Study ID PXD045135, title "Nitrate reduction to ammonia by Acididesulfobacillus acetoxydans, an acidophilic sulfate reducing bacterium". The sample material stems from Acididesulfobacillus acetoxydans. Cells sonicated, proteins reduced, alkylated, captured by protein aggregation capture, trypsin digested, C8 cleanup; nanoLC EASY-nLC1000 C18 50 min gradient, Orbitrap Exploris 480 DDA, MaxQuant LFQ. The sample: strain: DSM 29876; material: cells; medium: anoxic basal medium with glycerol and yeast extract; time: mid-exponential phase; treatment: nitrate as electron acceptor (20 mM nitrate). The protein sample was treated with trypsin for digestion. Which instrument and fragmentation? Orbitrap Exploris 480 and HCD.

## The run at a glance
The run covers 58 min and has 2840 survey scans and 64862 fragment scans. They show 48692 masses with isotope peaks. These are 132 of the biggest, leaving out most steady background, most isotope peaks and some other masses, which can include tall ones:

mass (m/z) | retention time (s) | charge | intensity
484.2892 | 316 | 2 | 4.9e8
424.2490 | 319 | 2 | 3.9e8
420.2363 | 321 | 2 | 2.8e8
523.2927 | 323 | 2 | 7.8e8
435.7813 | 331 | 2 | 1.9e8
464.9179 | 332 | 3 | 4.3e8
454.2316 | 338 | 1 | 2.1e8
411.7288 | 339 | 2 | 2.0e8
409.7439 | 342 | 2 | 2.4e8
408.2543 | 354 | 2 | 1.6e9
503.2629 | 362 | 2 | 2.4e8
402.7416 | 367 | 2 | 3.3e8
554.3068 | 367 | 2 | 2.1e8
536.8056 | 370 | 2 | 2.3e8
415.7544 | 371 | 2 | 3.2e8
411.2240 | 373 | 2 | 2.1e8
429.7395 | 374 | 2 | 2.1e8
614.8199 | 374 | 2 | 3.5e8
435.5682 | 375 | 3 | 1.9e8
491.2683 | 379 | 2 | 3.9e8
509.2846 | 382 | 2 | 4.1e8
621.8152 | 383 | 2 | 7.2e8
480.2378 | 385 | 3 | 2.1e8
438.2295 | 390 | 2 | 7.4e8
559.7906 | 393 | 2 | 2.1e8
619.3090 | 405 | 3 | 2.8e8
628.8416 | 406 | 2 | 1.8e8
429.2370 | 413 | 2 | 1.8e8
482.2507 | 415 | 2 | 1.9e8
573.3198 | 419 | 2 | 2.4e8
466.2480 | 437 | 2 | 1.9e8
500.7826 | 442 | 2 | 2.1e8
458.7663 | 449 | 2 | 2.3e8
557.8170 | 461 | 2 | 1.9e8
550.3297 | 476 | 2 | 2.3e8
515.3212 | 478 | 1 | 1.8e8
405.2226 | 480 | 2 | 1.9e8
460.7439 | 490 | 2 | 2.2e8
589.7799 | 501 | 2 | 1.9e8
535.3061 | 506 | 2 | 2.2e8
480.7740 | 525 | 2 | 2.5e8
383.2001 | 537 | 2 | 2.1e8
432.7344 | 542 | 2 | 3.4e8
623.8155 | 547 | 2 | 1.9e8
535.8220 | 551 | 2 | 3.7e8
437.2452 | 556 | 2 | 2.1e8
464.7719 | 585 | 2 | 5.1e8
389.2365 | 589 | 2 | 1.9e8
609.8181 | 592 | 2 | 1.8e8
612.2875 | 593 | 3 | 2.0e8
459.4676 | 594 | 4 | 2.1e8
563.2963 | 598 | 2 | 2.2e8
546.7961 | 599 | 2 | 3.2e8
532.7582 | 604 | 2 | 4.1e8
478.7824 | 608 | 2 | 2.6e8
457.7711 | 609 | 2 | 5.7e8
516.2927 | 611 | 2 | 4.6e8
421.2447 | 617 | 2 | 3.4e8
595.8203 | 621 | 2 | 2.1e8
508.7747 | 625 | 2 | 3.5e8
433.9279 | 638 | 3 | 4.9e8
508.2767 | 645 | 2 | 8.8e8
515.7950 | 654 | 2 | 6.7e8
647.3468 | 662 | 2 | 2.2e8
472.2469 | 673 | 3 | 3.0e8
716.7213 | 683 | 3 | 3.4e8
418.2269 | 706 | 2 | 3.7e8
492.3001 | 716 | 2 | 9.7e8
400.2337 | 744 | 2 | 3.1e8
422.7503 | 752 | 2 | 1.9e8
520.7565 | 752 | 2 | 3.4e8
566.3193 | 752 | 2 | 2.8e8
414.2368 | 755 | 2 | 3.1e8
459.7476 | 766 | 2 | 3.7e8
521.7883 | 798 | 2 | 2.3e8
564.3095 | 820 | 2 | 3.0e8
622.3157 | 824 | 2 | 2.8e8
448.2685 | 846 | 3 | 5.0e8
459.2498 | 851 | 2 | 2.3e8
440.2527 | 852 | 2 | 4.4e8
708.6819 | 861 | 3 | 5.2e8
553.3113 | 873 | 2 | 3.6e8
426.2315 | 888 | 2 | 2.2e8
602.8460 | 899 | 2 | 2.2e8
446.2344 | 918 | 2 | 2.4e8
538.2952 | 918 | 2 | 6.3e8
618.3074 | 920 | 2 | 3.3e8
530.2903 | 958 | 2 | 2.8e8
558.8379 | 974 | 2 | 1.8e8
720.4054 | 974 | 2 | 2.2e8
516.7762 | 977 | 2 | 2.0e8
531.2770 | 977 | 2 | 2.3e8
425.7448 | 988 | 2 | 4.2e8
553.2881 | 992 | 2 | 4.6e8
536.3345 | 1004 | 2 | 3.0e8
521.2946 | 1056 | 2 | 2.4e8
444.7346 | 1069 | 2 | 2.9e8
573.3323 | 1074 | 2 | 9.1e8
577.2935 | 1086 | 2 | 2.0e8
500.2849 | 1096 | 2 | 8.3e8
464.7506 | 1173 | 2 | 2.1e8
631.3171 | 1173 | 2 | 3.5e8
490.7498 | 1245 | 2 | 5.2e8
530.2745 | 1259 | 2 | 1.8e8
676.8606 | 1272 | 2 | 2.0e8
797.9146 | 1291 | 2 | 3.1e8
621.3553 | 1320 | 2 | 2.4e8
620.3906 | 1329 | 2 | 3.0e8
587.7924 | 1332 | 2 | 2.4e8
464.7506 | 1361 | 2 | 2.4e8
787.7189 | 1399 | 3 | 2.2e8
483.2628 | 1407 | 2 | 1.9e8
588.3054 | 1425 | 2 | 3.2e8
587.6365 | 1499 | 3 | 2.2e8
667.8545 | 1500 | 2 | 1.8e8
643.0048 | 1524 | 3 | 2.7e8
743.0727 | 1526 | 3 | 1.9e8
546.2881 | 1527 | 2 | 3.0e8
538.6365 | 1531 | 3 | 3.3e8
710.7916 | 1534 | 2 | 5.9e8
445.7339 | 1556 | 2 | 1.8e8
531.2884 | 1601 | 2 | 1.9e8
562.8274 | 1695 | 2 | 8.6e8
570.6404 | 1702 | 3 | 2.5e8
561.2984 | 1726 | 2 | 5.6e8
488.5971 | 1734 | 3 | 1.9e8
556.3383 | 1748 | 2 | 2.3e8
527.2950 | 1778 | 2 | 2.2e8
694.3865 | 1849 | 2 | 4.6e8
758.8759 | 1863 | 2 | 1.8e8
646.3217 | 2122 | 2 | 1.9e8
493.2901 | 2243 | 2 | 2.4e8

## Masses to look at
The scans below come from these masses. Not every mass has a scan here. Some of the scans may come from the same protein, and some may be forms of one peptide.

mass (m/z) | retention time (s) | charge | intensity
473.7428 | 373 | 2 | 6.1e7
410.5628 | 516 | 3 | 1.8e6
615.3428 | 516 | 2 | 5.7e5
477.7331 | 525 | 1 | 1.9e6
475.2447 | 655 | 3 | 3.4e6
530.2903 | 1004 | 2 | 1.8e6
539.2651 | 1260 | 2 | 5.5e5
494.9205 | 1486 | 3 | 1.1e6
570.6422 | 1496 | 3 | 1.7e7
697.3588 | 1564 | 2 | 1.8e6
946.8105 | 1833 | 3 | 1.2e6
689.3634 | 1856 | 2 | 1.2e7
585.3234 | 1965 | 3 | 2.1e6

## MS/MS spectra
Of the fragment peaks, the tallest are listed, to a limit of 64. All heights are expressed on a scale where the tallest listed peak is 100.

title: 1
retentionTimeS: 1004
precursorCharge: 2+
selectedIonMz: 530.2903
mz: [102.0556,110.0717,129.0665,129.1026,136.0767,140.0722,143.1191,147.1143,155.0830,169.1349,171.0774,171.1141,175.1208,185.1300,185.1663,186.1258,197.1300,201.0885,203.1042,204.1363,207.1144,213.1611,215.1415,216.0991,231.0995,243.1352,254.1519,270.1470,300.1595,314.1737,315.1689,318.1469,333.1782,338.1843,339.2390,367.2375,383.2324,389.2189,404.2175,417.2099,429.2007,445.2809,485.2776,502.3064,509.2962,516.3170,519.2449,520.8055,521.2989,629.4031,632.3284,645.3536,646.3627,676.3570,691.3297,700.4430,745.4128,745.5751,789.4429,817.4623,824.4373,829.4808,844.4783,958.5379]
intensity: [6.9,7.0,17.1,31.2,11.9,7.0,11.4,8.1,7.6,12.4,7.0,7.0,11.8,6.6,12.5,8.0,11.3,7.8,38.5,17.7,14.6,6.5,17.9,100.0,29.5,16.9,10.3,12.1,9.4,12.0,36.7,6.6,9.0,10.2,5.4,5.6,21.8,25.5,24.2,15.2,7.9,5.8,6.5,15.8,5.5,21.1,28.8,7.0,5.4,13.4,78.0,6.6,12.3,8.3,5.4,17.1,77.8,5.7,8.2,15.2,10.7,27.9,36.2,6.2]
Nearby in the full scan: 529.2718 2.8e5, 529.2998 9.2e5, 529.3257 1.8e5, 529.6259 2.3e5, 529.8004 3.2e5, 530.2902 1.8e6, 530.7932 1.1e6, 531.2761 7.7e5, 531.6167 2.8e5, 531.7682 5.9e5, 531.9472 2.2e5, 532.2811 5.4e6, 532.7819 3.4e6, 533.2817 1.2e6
Peak labels:
147.1143,y1 +K
204.1363,y2 +G
333.1782,y3 +E
404.2175,y4 +A
519.2449,y5 +D
632.3284,y6 +L
745.4128,y7 +I
844.4783,y8 +V
958.5379,y9 +N
216.0991,b2 +TN
315.1689,b3 +V
129.1026,y1-18
186.1258,y2-18
300.1595,int. LDA
429.2007,int. LDAE
102.0556,imm(E)
Plausible peptides:
1. TNVILDAEGK - high, 99%
From: Alkyl hydroperoxide reductase subunit C-like protein (DEACI_2632, A0A8S0X5W7)
Probably mixed in: TEEAIANLAK [z=2] - b2 231.0995, y4 445.2809, y5 516.3170, y6 629.4031, y7 700.4430, y8 829.4808

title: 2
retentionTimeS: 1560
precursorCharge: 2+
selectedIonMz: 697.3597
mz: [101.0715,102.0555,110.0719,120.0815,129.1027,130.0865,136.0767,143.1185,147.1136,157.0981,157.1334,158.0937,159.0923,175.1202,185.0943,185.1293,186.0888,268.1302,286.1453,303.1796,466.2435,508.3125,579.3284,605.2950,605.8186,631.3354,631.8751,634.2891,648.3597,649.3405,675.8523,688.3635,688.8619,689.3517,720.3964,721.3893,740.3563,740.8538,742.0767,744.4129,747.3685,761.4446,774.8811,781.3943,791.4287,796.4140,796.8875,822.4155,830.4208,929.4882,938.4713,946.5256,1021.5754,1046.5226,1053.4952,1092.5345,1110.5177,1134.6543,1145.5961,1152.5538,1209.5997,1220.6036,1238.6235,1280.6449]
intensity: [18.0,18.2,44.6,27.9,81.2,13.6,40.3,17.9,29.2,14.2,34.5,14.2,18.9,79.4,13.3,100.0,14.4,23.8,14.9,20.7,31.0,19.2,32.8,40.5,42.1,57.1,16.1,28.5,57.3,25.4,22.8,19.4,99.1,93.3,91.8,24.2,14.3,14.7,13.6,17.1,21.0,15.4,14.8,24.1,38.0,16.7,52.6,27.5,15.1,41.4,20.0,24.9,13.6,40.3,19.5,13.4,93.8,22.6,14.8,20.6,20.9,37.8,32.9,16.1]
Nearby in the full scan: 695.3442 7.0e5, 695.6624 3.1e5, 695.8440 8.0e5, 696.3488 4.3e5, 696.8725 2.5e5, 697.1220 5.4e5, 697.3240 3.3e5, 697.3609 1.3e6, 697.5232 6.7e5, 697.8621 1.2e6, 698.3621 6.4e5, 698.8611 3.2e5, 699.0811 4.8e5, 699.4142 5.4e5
Peak labels:
147.1136,y1 +K
508.3125,y4 +FTL
720.3964,y6 +PD
791.4287,y7 +A
938.4713,y8 +M(ox)
1053.4952,y9 +D
1110.5177,y10 +G
1209.5997,y11 +V
605.2950,y11^2
185.1293,b2 +IA
129.1027,y1-18
130.0865,y1-17
1046.5226,y10-64
1145.5961,y11-64
157.1334,a2
120.0815,imm(F)
Plausible peptides:
1. IAVGDM(ox)APDFTLK - high, 99%
From: Alkyl hydroperoxide reductase subunit C-like protein (DEACI_2632, A0A8S0X5W7)

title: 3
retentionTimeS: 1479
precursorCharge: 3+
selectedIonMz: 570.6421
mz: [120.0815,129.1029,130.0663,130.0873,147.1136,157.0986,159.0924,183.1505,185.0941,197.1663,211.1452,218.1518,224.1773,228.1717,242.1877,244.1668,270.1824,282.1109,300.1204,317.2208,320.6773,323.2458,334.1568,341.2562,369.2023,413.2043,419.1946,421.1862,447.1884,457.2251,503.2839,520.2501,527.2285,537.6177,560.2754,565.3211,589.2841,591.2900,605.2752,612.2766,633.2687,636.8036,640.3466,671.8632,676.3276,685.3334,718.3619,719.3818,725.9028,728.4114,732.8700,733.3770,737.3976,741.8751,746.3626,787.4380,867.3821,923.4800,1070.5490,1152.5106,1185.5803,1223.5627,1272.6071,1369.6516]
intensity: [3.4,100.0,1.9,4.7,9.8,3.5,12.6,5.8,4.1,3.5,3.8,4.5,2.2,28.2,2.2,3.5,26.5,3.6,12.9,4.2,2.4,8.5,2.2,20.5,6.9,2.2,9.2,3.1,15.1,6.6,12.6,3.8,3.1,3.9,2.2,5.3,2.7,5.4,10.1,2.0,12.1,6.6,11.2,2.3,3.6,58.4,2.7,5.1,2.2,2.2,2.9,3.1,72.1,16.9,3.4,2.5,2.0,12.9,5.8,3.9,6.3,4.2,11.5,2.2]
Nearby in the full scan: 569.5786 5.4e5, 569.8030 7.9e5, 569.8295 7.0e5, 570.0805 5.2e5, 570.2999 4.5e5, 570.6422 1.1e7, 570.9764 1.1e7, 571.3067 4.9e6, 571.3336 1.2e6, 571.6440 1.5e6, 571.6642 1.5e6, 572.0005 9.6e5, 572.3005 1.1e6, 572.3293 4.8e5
Peak labels:
147.1136,y1 +K
218.1518,y2 +A
317.2208,y3 +V
503.2839,y5 +GE
640.3466,y6 +H
320.6773,y6^2
737.3976,y7 +P
369.2023,y7^2
923.4800,y8 +W
1185.5803,y10 +DF
1272.6071,y11 +S
636.8036,y11^2
1369.6516,y12 +P
685.3334,y12^2
457.2251,y12^3
741.8751,y13^2 +L
537.6177,y14^3 +K
228.1717,b2 +VK
341.2562,b3 +L
787.4380,b7
129.1029,y1-18
130.0873,y1-17
719.3818,y7-18
676.3276,y12-18^2
732.8700,y13-18^2
211.1452,b2-17
323.2458,b3-18
157.0986,int. PS-28
185.0941,int. PS
242.1877,int. KL
282.1109,int. PSD-18
300.1204,int. PSD
334.1568,int. FW
413.2043,int. LPSD
421.1862,int. PHGE
447.1884,int. PSDF
520.2501,int. PHGEV
591.2900,int. PHGEVA
633.2687,int. PSDFW
120.0815,imm(F)
159.0924,imm(W)
733.3770,y13-18^2 iso1
Plausible peptides:
1. VKLPSDFWPHGEVAK - high, 99%
From: Alkyl hydroperoxide reductase subunit C-like protein (DEACI_2632, A0A8S0X5W7)

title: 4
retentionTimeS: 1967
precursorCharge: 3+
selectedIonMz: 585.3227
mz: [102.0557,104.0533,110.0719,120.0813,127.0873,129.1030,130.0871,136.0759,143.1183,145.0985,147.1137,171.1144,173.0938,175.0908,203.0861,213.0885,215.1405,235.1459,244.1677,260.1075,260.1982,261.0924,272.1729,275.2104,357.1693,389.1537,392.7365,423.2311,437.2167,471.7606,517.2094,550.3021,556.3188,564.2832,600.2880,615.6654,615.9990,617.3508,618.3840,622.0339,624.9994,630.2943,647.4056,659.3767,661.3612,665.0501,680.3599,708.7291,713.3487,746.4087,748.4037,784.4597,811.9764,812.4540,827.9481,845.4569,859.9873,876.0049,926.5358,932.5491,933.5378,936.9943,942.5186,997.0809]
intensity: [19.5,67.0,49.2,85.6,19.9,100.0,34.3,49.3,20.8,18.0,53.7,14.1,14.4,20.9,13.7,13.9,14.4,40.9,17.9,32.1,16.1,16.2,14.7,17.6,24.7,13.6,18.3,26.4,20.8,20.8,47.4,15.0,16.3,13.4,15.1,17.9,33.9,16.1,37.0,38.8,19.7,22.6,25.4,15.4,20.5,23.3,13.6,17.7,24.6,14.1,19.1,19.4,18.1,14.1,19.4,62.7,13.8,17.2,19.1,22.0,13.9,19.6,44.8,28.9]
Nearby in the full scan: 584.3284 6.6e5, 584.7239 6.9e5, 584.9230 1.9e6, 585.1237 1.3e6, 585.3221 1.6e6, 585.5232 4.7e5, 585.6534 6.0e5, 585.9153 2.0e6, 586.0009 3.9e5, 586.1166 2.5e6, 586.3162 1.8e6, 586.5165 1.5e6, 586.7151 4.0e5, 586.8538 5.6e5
Peak labels:
147.1137,y1 +K
260.1982,y2 +I
617.3508,y5 +EEV
845.4569,y7 +DI
423.2311,y7^2
942.5186,y8 +P
471.7606,y8^2
661.3612,y11^2 +HEL
746.4087,y13^2 +GI
827.9481,y14^2 +Y
129.1030,y1-18
130.0871,y1-17
235.1459,a2
437.2167,int. GIHE
102.0557,imm(E)
110.0719,imm(H)
136.0759,imm(Y)
Plausible peptides:
1. VYGIHELPDIEEVIK - high, 99%
From: Alkyl hydroperoxide reductase subunit C-like protein (DEACI_2632, A0A8S0X5W7)

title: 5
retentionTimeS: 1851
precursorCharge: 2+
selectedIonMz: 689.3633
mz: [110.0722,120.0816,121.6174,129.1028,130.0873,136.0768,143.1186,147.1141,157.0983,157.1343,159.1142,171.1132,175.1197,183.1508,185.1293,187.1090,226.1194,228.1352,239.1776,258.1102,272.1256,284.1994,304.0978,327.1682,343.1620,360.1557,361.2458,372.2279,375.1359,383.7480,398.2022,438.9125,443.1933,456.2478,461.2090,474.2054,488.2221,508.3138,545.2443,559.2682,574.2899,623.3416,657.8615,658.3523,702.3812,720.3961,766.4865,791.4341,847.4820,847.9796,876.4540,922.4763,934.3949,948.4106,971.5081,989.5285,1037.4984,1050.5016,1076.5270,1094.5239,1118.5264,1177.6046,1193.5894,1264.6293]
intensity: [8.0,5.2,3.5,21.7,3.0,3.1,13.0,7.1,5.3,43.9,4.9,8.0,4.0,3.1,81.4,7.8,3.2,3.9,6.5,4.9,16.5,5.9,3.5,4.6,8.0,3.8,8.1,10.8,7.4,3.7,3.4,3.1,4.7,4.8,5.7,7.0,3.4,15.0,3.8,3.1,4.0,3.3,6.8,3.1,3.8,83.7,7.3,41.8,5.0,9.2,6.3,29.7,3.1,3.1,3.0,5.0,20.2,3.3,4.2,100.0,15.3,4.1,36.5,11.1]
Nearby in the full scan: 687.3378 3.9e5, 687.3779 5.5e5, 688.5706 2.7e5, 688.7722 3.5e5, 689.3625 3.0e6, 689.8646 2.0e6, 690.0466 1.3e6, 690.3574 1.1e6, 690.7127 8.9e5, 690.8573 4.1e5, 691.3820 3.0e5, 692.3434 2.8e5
Relative to scan 2, the neutral mass is about 15.99 Da lighter. Shared peaks include scan 2's b2, y1, y4, y6 and y7. Shifted by that mass: that scan's y8 to 922.4763, y9 to 1037.4984, y10 to 1094.5239, y11 to 1193.5894.
Peak labels:
147.1141,y1 +K
361.2458,y3 +TL
508.3138,y4 +F
623.3416,y5 +D
720.3961,y6 +P
791.4341,y7 +A
922.4763,y8 +M
1037.4984,y9 +D
1094.5239,y10 +G
1193.5894,y11 +V
1264.6293,y12 +A
185.1293,b2 +IA
284.1994,b3 +V
456.2478,b5 +GD
1118.5264,b11
129.1028,y1-18
130.0873,y1-17
702.3812,y6-18
157.1343,a2
143.1186,int. AV-28
157.0983,int. VG
171.1132,int. AV
228.1352,int. AVG
272.1256,int. VGD
304.0978,int. GDM
343.1620,int. AVGD
360.1557,int. PDF
375.1359,int. GDMA
461.2090,int. PDFT
574.2899,int. PDFTL
120.0816,imm(F)
Plausible peptides:
1. IAVGDMAPDFTLK - high, 99%
From: Alkyl hydroperoxide reductase subunit C-like protein (DEACI_2632, A0A8S0X5W7)

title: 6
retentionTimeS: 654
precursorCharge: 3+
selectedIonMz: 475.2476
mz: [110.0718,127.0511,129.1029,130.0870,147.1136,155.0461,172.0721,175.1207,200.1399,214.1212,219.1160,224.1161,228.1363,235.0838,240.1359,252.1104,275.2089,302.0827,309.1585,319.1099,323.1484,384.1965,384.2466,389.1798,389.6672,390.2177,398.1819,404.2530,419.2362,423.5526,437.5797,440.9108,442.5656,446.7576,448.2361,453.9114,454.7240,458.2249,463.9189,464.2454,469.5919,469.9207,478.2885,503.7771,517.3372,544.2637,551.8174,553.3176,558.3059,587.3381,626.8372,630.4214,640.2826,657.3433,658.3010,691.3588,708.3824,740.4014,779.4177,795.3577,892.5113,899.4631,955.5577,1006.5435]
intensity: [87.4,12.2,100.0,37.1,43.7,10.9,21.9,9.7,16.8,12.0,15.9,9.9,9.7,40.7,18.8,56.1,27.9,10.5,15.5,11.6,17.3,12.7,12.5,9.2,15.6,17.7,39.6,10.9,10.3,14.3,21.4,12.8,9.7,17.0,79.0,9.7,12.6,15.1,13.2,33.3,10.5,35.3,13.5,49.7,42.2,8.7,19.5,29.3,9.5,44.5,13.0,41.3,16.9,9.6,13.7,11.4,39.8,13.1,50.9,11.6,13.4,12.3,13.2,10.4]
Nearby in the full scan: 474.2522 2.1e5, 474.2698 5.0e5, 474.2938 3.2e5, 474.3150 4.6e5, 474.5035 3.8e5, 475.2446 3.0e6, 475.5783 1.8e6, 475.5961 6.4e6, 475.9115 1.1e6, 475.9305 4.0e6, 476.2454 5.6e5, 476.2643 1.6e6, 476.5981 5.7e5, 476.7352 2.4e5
Peak labels:
147.1136,y1 +K
708.3824,y6
779.4177,y7 +A
390.2177,y7^2
892.5113,y8 +L
446.7576,y8^2
1006.5435,y9 +N
503.7771,y9^2
553.3176,y10^2 +V
626.8372,y11^2 +M(ox)
172.0721,b2 +GN
319.1099,b3 +M(ox)
129.1029,y1-18
130.0870,y1-17
691.3588,y6-17
155.0461,b2-17
302.0827,b3-17
453.9114,parent-64^3
448.2361,int. AGYR
Plausible peptides:
1. GNM(ox)VNLAGYRGQK - high, 99%
From: Alkyl hydroperoxide reductase subunit C-like protein (DEACI_2632, A0A8S0X5W7)
Probably mixed in: NHAFTSHILEKK [z=3] - b2 252.1104, y2 275.2089, b3 323.1484, y3 404.2530, y4 517.3372, y5 630.4214, b6 658.3010, b7 795.3577, y8 955.5577

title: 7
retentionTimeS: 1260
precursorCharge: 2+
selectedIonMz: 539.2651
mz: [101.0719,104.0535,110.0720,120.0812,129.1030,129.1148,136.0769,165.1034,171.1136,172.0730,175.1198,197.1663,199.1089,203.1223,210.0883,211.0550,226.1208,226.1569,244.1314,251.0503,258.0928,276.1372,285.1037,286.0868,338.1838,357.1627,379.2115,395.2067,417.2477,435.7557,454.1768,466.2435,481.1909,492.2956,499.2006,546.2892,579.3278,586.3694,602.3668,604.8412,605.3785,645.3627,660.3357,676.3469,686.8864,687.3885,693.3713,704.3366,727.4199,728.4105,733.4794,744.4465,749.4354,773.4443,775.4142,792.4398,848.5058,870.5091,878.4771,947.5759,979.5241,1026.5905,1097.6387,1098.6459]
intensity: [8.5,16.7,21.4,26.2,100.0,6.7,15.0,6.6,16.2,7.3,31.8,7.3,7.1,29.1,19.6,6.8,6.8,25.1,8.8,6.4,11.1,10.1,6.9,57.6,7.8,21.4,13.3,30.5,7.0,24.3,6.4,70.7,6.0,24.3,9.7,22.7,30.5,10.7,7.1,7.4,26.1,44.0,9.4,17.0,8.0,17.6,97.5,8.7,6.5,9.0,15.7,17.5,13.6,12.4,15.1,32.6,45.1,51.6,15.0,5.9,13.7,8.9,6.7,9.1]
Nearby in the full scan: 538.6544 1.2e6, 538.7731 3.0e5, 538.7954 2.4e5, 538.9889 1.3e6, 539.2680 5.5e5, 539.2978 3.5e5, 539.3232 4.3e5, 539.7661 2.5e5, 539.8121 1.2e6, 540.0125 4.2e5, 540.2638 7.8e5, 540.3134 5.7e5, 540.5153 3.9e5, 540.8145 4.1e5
Peak labels:
175.1198,y1 +R
338.1838,y2 +Y
395.2067,y3 +G
466.2435,y4 +A
579.3278,y5 +L
693.3713,y6 +N
792.4398,y7 +V
286.0868,b3 +GN(-nh3)M
499.2006,b5 +VN
676.3469,y6-17
775.4142,y7-17
481.1909,b5-18
258.0928,a3
104.0535,imm(M)
129.1148,imm(R)
136.0769,imm(Y)
Plausible peptides:
1. GN(-nh3)MVNLAGYR - low, 55%
2. something unlisted - low, 45%
From: Alkyl hydroperoxide reductase subunit C-like protein (DEACI_2632, A0A8S0X5W7), if the peptide is right

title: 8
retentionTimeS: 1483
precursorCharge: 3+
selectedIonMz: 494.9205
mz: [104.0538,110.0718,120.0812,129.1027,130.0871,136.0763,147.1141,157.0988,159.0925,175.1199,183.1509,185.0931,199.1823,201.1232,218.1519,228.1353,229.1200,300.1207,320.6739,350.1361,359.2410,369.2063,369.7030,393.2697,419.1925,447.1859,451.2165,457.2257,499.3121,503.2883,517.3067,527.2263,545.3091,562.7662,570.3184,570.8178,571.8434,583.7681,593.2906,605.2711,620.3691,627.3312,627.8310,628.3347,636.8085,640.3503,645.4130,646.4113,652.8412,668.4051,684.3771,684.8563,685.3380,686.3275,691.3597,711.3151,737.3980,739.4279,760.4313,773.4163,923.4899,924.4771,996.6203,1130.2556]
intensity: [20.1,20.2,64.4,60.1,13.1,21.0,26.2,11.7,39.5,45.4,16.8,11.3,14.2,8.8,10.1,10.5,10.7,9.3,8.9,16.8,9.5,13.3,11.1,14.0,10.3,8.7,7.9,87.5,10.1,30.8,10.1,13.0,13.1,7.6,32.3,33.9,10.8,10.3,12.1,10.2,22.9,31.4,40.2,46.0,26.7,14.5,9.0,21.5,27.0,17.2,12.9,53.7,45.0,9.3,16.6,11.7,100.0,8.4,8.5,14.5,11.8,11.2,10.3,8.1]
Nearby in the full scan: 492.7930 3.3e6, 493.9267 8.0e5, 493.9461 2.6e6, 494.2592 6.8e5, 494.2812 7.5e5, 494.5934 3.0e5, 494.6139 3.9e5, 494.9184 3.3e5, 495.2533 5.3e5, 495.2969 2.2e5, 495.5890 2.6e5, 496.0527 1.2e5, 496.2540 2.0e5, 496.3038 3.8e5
Against scan 3, this peptide measures about 227.16 Da lighter. Recurring here: that scan's y6, y6^2, y7, y7^2, y8, y11^2, y12^2 and y12^3.
Peak labels:
147.1141,y1 +K
218.1519,y2 +A
503.2883,y5 +GEV
640.3503,y6 +H
320.6739,y6^2
737.3980,y7 +P
369.2063,y7^2
923.4899,y8 +W
593.2906,y10^2 +DF
636.8085,y11^2 +S
685.3380,y12^2 +P
457.2257,y12^3
583.7681,b10^2
129.1027,y1-18
130.0871,y1-17
201.1232,y2-17
183.1509,a2
300.1207,int. PSD
350.1361,int. SDF
110.0718,imm(H)
120.0812,imm(F)
159.0925,imm(W)
Plausible peptides:
1. LPSDFWPHGEVAK - high, 99%
From: Alkyl hydroperoxide reductase subunit C-like protein (DEACI_2632, A0A8S0X5W7)

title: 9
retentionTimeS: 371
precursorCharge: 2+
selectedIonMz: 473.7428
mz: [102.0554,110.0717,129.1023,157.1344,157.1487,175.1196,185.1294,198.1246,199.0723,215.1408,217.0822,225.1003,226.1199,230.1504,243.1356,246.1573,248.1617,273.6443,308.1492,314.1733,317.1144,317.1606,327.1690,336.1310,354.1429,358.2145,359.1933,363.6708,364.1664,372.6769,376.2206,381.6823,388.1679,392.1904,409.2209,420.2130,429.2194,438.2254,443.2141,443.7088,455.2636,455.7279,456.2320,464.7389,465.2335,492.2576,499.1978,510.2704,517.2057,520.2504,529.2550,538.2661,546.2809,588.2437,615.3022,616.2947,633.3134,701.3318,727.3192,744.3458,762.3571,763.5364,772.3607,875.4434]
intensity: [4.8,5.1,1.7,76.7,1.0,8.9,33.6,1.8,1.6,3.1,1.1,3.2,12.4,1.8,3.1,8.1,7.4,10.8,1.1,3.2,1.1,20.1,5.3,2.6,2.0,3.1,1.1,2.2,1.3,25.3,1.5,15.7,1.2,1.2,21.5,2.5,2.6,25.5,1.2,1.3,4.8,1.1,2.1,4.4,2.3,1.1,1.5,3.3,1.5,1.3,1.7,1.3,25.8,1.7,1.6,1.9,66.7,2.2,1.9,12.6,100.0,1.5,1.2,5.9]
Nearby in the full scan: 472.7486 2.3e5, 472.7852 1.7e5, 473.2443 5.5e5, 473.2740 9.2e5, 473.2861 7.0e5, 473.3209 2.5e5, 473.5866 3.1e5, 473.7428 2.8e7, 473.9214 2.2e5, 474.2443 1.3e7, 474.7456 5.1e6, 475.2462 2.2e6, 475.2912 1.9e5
Peak labels:
175.1196,y1 +R
246.1573,y2 +A
409.2209,y3 +Y
546.2809,y4 +H
273.6443,y4^2
633.3134,y5 +S
317.1606,y5^2
762.3571,y6 +E
381.6823,y6^2
875.4434,y7 +L
438.2254,y7^2
185.1294,b2 +AL
314.1733,b3 +E
538.2661,b5 +SH
701.3318,b6 +Y
772.3607,b7 +A
392.1904,y3-17
529.2550,y4-17
615.3022,y5-18
744.3458,y6-18
372.6769,y6-18^2
429.2194,y7-18^2
520.2504,b5-18
157.1344,a2
510.2704,a5
464.7389,parent-18^2
465.2335,parent-17^2
199.0723,int. ES-18
215.1408,int. LE-28
217.0822,int. ES
225.1003,int. SH
243.1356,int. LE
336.1310,int. ESH-18
354.1429,int. ESH
517.2057,int. ESHY
102.0554,imm(E)
110.0717,imm(H)
Plausible peptides:
1. ALESHYAR - high, 99%
From: Alkyl hydroperoxide reductase subunit C-like protein (DEACI_2632, A0A8S0X5W7)

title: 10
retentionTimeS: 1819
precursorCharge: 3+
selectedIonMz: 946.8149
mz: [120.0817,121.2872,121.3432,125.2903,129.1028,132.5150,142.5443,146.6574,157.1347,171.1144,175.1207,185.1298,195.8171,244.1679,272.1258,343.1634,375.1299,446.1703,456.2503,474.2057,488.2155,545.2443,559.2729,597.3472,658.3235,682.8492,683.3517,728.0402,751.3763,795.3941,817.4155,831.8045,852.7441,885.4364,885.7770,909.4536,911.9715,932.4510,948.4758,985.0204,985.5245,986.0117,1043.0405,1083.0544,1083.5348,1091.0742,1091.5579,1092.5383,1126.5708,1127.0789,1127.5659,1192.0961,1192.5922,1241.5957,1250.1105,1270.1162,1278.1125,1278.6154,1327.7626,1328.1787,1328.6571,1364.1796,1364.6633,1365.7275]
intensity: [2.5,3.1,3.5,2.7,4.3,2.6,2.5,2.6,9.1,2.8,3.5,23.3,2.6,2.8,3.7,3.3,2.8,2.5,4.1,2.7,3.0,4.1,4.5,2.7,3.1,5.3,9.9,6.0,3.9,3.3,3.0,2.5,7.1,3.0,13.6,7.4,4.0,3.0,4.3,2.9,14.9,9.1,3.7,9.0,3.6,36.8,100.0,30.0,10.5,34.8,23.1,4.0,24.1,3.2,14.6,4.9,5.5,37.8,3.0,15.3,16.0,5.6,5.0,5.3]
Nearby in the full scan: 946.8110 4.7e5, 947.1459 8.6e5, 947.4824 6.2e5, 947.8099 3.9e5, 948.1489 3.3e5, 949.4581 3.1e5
Peak labels:
175.1207,y1 +R
1364.6633,y12
682.8492,y12^2
985.0204,y17^2
1091.0742,y19^2 +PD
1126.5708,y20^2 +A
1192.0961,y21^2 +M
1278.1125,y23^2 +GD
885.4364,y24^3 +V
185.1298,b2 +IA
456.2503,b5 +VGD
658.3235,b7 +MA
795.3941,y14-18^2
157.1347,a2
120.0817,imm(F)
Plausible peptides:
1. IAVGDMAPDFTLKDNRGNMVNLAGYR - fairly high, 90%
From: Alkyl hydroperoxide reductase subunit C-like protein (DEACI_2632, A0A8S0X5W7)

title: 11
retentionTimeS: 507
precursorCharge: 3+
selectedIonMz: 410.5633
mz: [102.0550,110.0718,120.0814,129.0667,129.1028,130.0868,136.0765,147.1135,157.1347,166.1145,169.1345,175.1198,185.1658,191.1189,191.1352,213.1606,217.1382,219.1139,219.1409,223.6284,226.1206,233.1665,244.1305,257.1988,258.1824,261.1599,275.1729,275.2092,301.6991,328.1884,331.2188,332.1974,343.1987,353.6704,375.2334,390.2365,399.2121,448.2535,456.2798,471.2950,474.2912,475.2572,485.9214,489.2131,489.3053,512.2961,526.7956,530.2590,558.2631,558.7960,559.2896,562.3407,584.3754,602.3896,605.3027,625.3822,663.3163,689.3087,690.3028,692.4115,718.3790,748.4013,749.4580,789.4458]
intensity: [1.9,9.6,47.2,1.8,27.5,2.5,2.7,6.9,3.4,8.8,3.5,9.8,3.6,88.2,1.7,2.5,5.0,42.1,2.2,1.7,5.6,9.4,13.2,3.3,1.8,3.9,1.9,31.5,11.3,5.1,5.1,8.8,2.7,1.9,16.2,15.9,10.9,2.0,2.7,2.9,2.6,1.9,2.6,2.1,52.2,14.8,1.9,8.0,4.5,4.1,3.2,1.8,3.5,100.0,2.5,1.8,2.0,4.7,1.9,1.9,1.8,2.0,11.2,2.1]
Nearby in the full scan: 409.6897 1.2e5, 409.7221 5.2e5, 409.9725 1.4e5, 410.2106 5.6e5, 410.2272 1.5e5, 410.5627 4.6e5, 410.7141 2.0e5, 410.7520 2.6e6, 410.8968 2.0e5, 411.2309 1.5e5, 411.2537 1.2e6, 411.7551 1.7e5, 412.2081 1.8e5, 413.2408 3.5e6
Peak labels:
175.1198,y1 +R
399.2121,y3 +SH
512.2961,y4 +L
625.3822,y5 +L
558.7960,y9^2
605.3027,b5
718.3790,b6 +L
526.7956,y9-64^2
110.0718,imm(H)
Plausible peptides:
1. IKDM(ox)TLLSHR - fairly high, 90%
From: Predicted RNA-binding protein (DEACI_1325, A0A8S0WF50)

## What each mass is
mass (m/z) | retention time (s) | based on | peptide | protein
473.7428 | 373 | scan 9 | ALESHYAR | Alkyl hydroperoxide reductase subunit C-like protein (A0A8S0X5W7)
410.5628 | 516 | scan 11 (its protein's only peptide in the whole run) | IKDM(ox)TLLSHR | Predicted RNA-binding protein (A0A8S0WF50) (rests on one peptide)
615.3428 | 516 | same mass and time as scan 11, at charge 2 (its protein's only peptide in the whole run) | IKDM(ox)TLLSHR | Predicted RNA-binding protein (A0A8S0WF50) (rests on one peptide)
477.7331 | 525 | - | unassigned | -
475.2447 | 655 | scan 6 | GNM(ox)VNLAGYRGQK | Alkyl hydroperoxide reductase subunit C-like protein (A0A8S0X5W7)
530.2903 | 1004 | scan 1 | TNVILDAEGK | Alkyl hydroperoxide reductase subunit C-like protein (A0A8S0X5W7)
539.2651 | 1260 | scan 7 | GN(-nh3)MVNLAGYR (uncertain) | Alkyl hydroperoxide reductase subunit C-like protein (A0A8S0X5W7), if the peptide is right
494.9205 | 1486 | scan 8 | LPSDFWPHGEVAK | Alkyl hydroperoxide reductase subunit C-like protein (A0A8S0X5W7)
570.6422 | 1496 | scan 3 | VKLPSDFWPHGEVAK | Alkyl hydroperoxide reductase subunit C-like protein (A0A8S0X5W7)
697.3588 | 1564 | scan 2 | IAVGDM(ox)APDFTLK | Alkyl hydroperoxide reductase subunit C-like protein (A0A8S0X5W7)
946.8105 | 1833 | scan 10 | IAVGDMAPDFTLKDNRGNMVNLAGYR | Alkyl hydroperoxide reductase subunit C-like protein (A0A8S0X5W7)
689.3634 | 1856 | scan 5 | IAVGDMAPDFTLK | Alkyl hydroperoxide reductase subunit C-like protein (A0A8S0X5W7)
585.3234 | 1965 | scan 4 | VYGIHELPDIEEVIK | Alkyl hydroperoxide reductase subunit C-like protein (A0A8S0X5W7)

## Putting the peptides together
- Scans 1, 2, 3, 4, 5, 6, 8, 9 and 10: 8 peptides of Alkyl hydroperoxide reductase subunit C-like protein (DEACI_2632, A0A8S0X5W7). These scans cover residues 5-33, 53-60, 91-105, 120-129 and 135-149 of its 154 residues. Scan 7 may belong here too.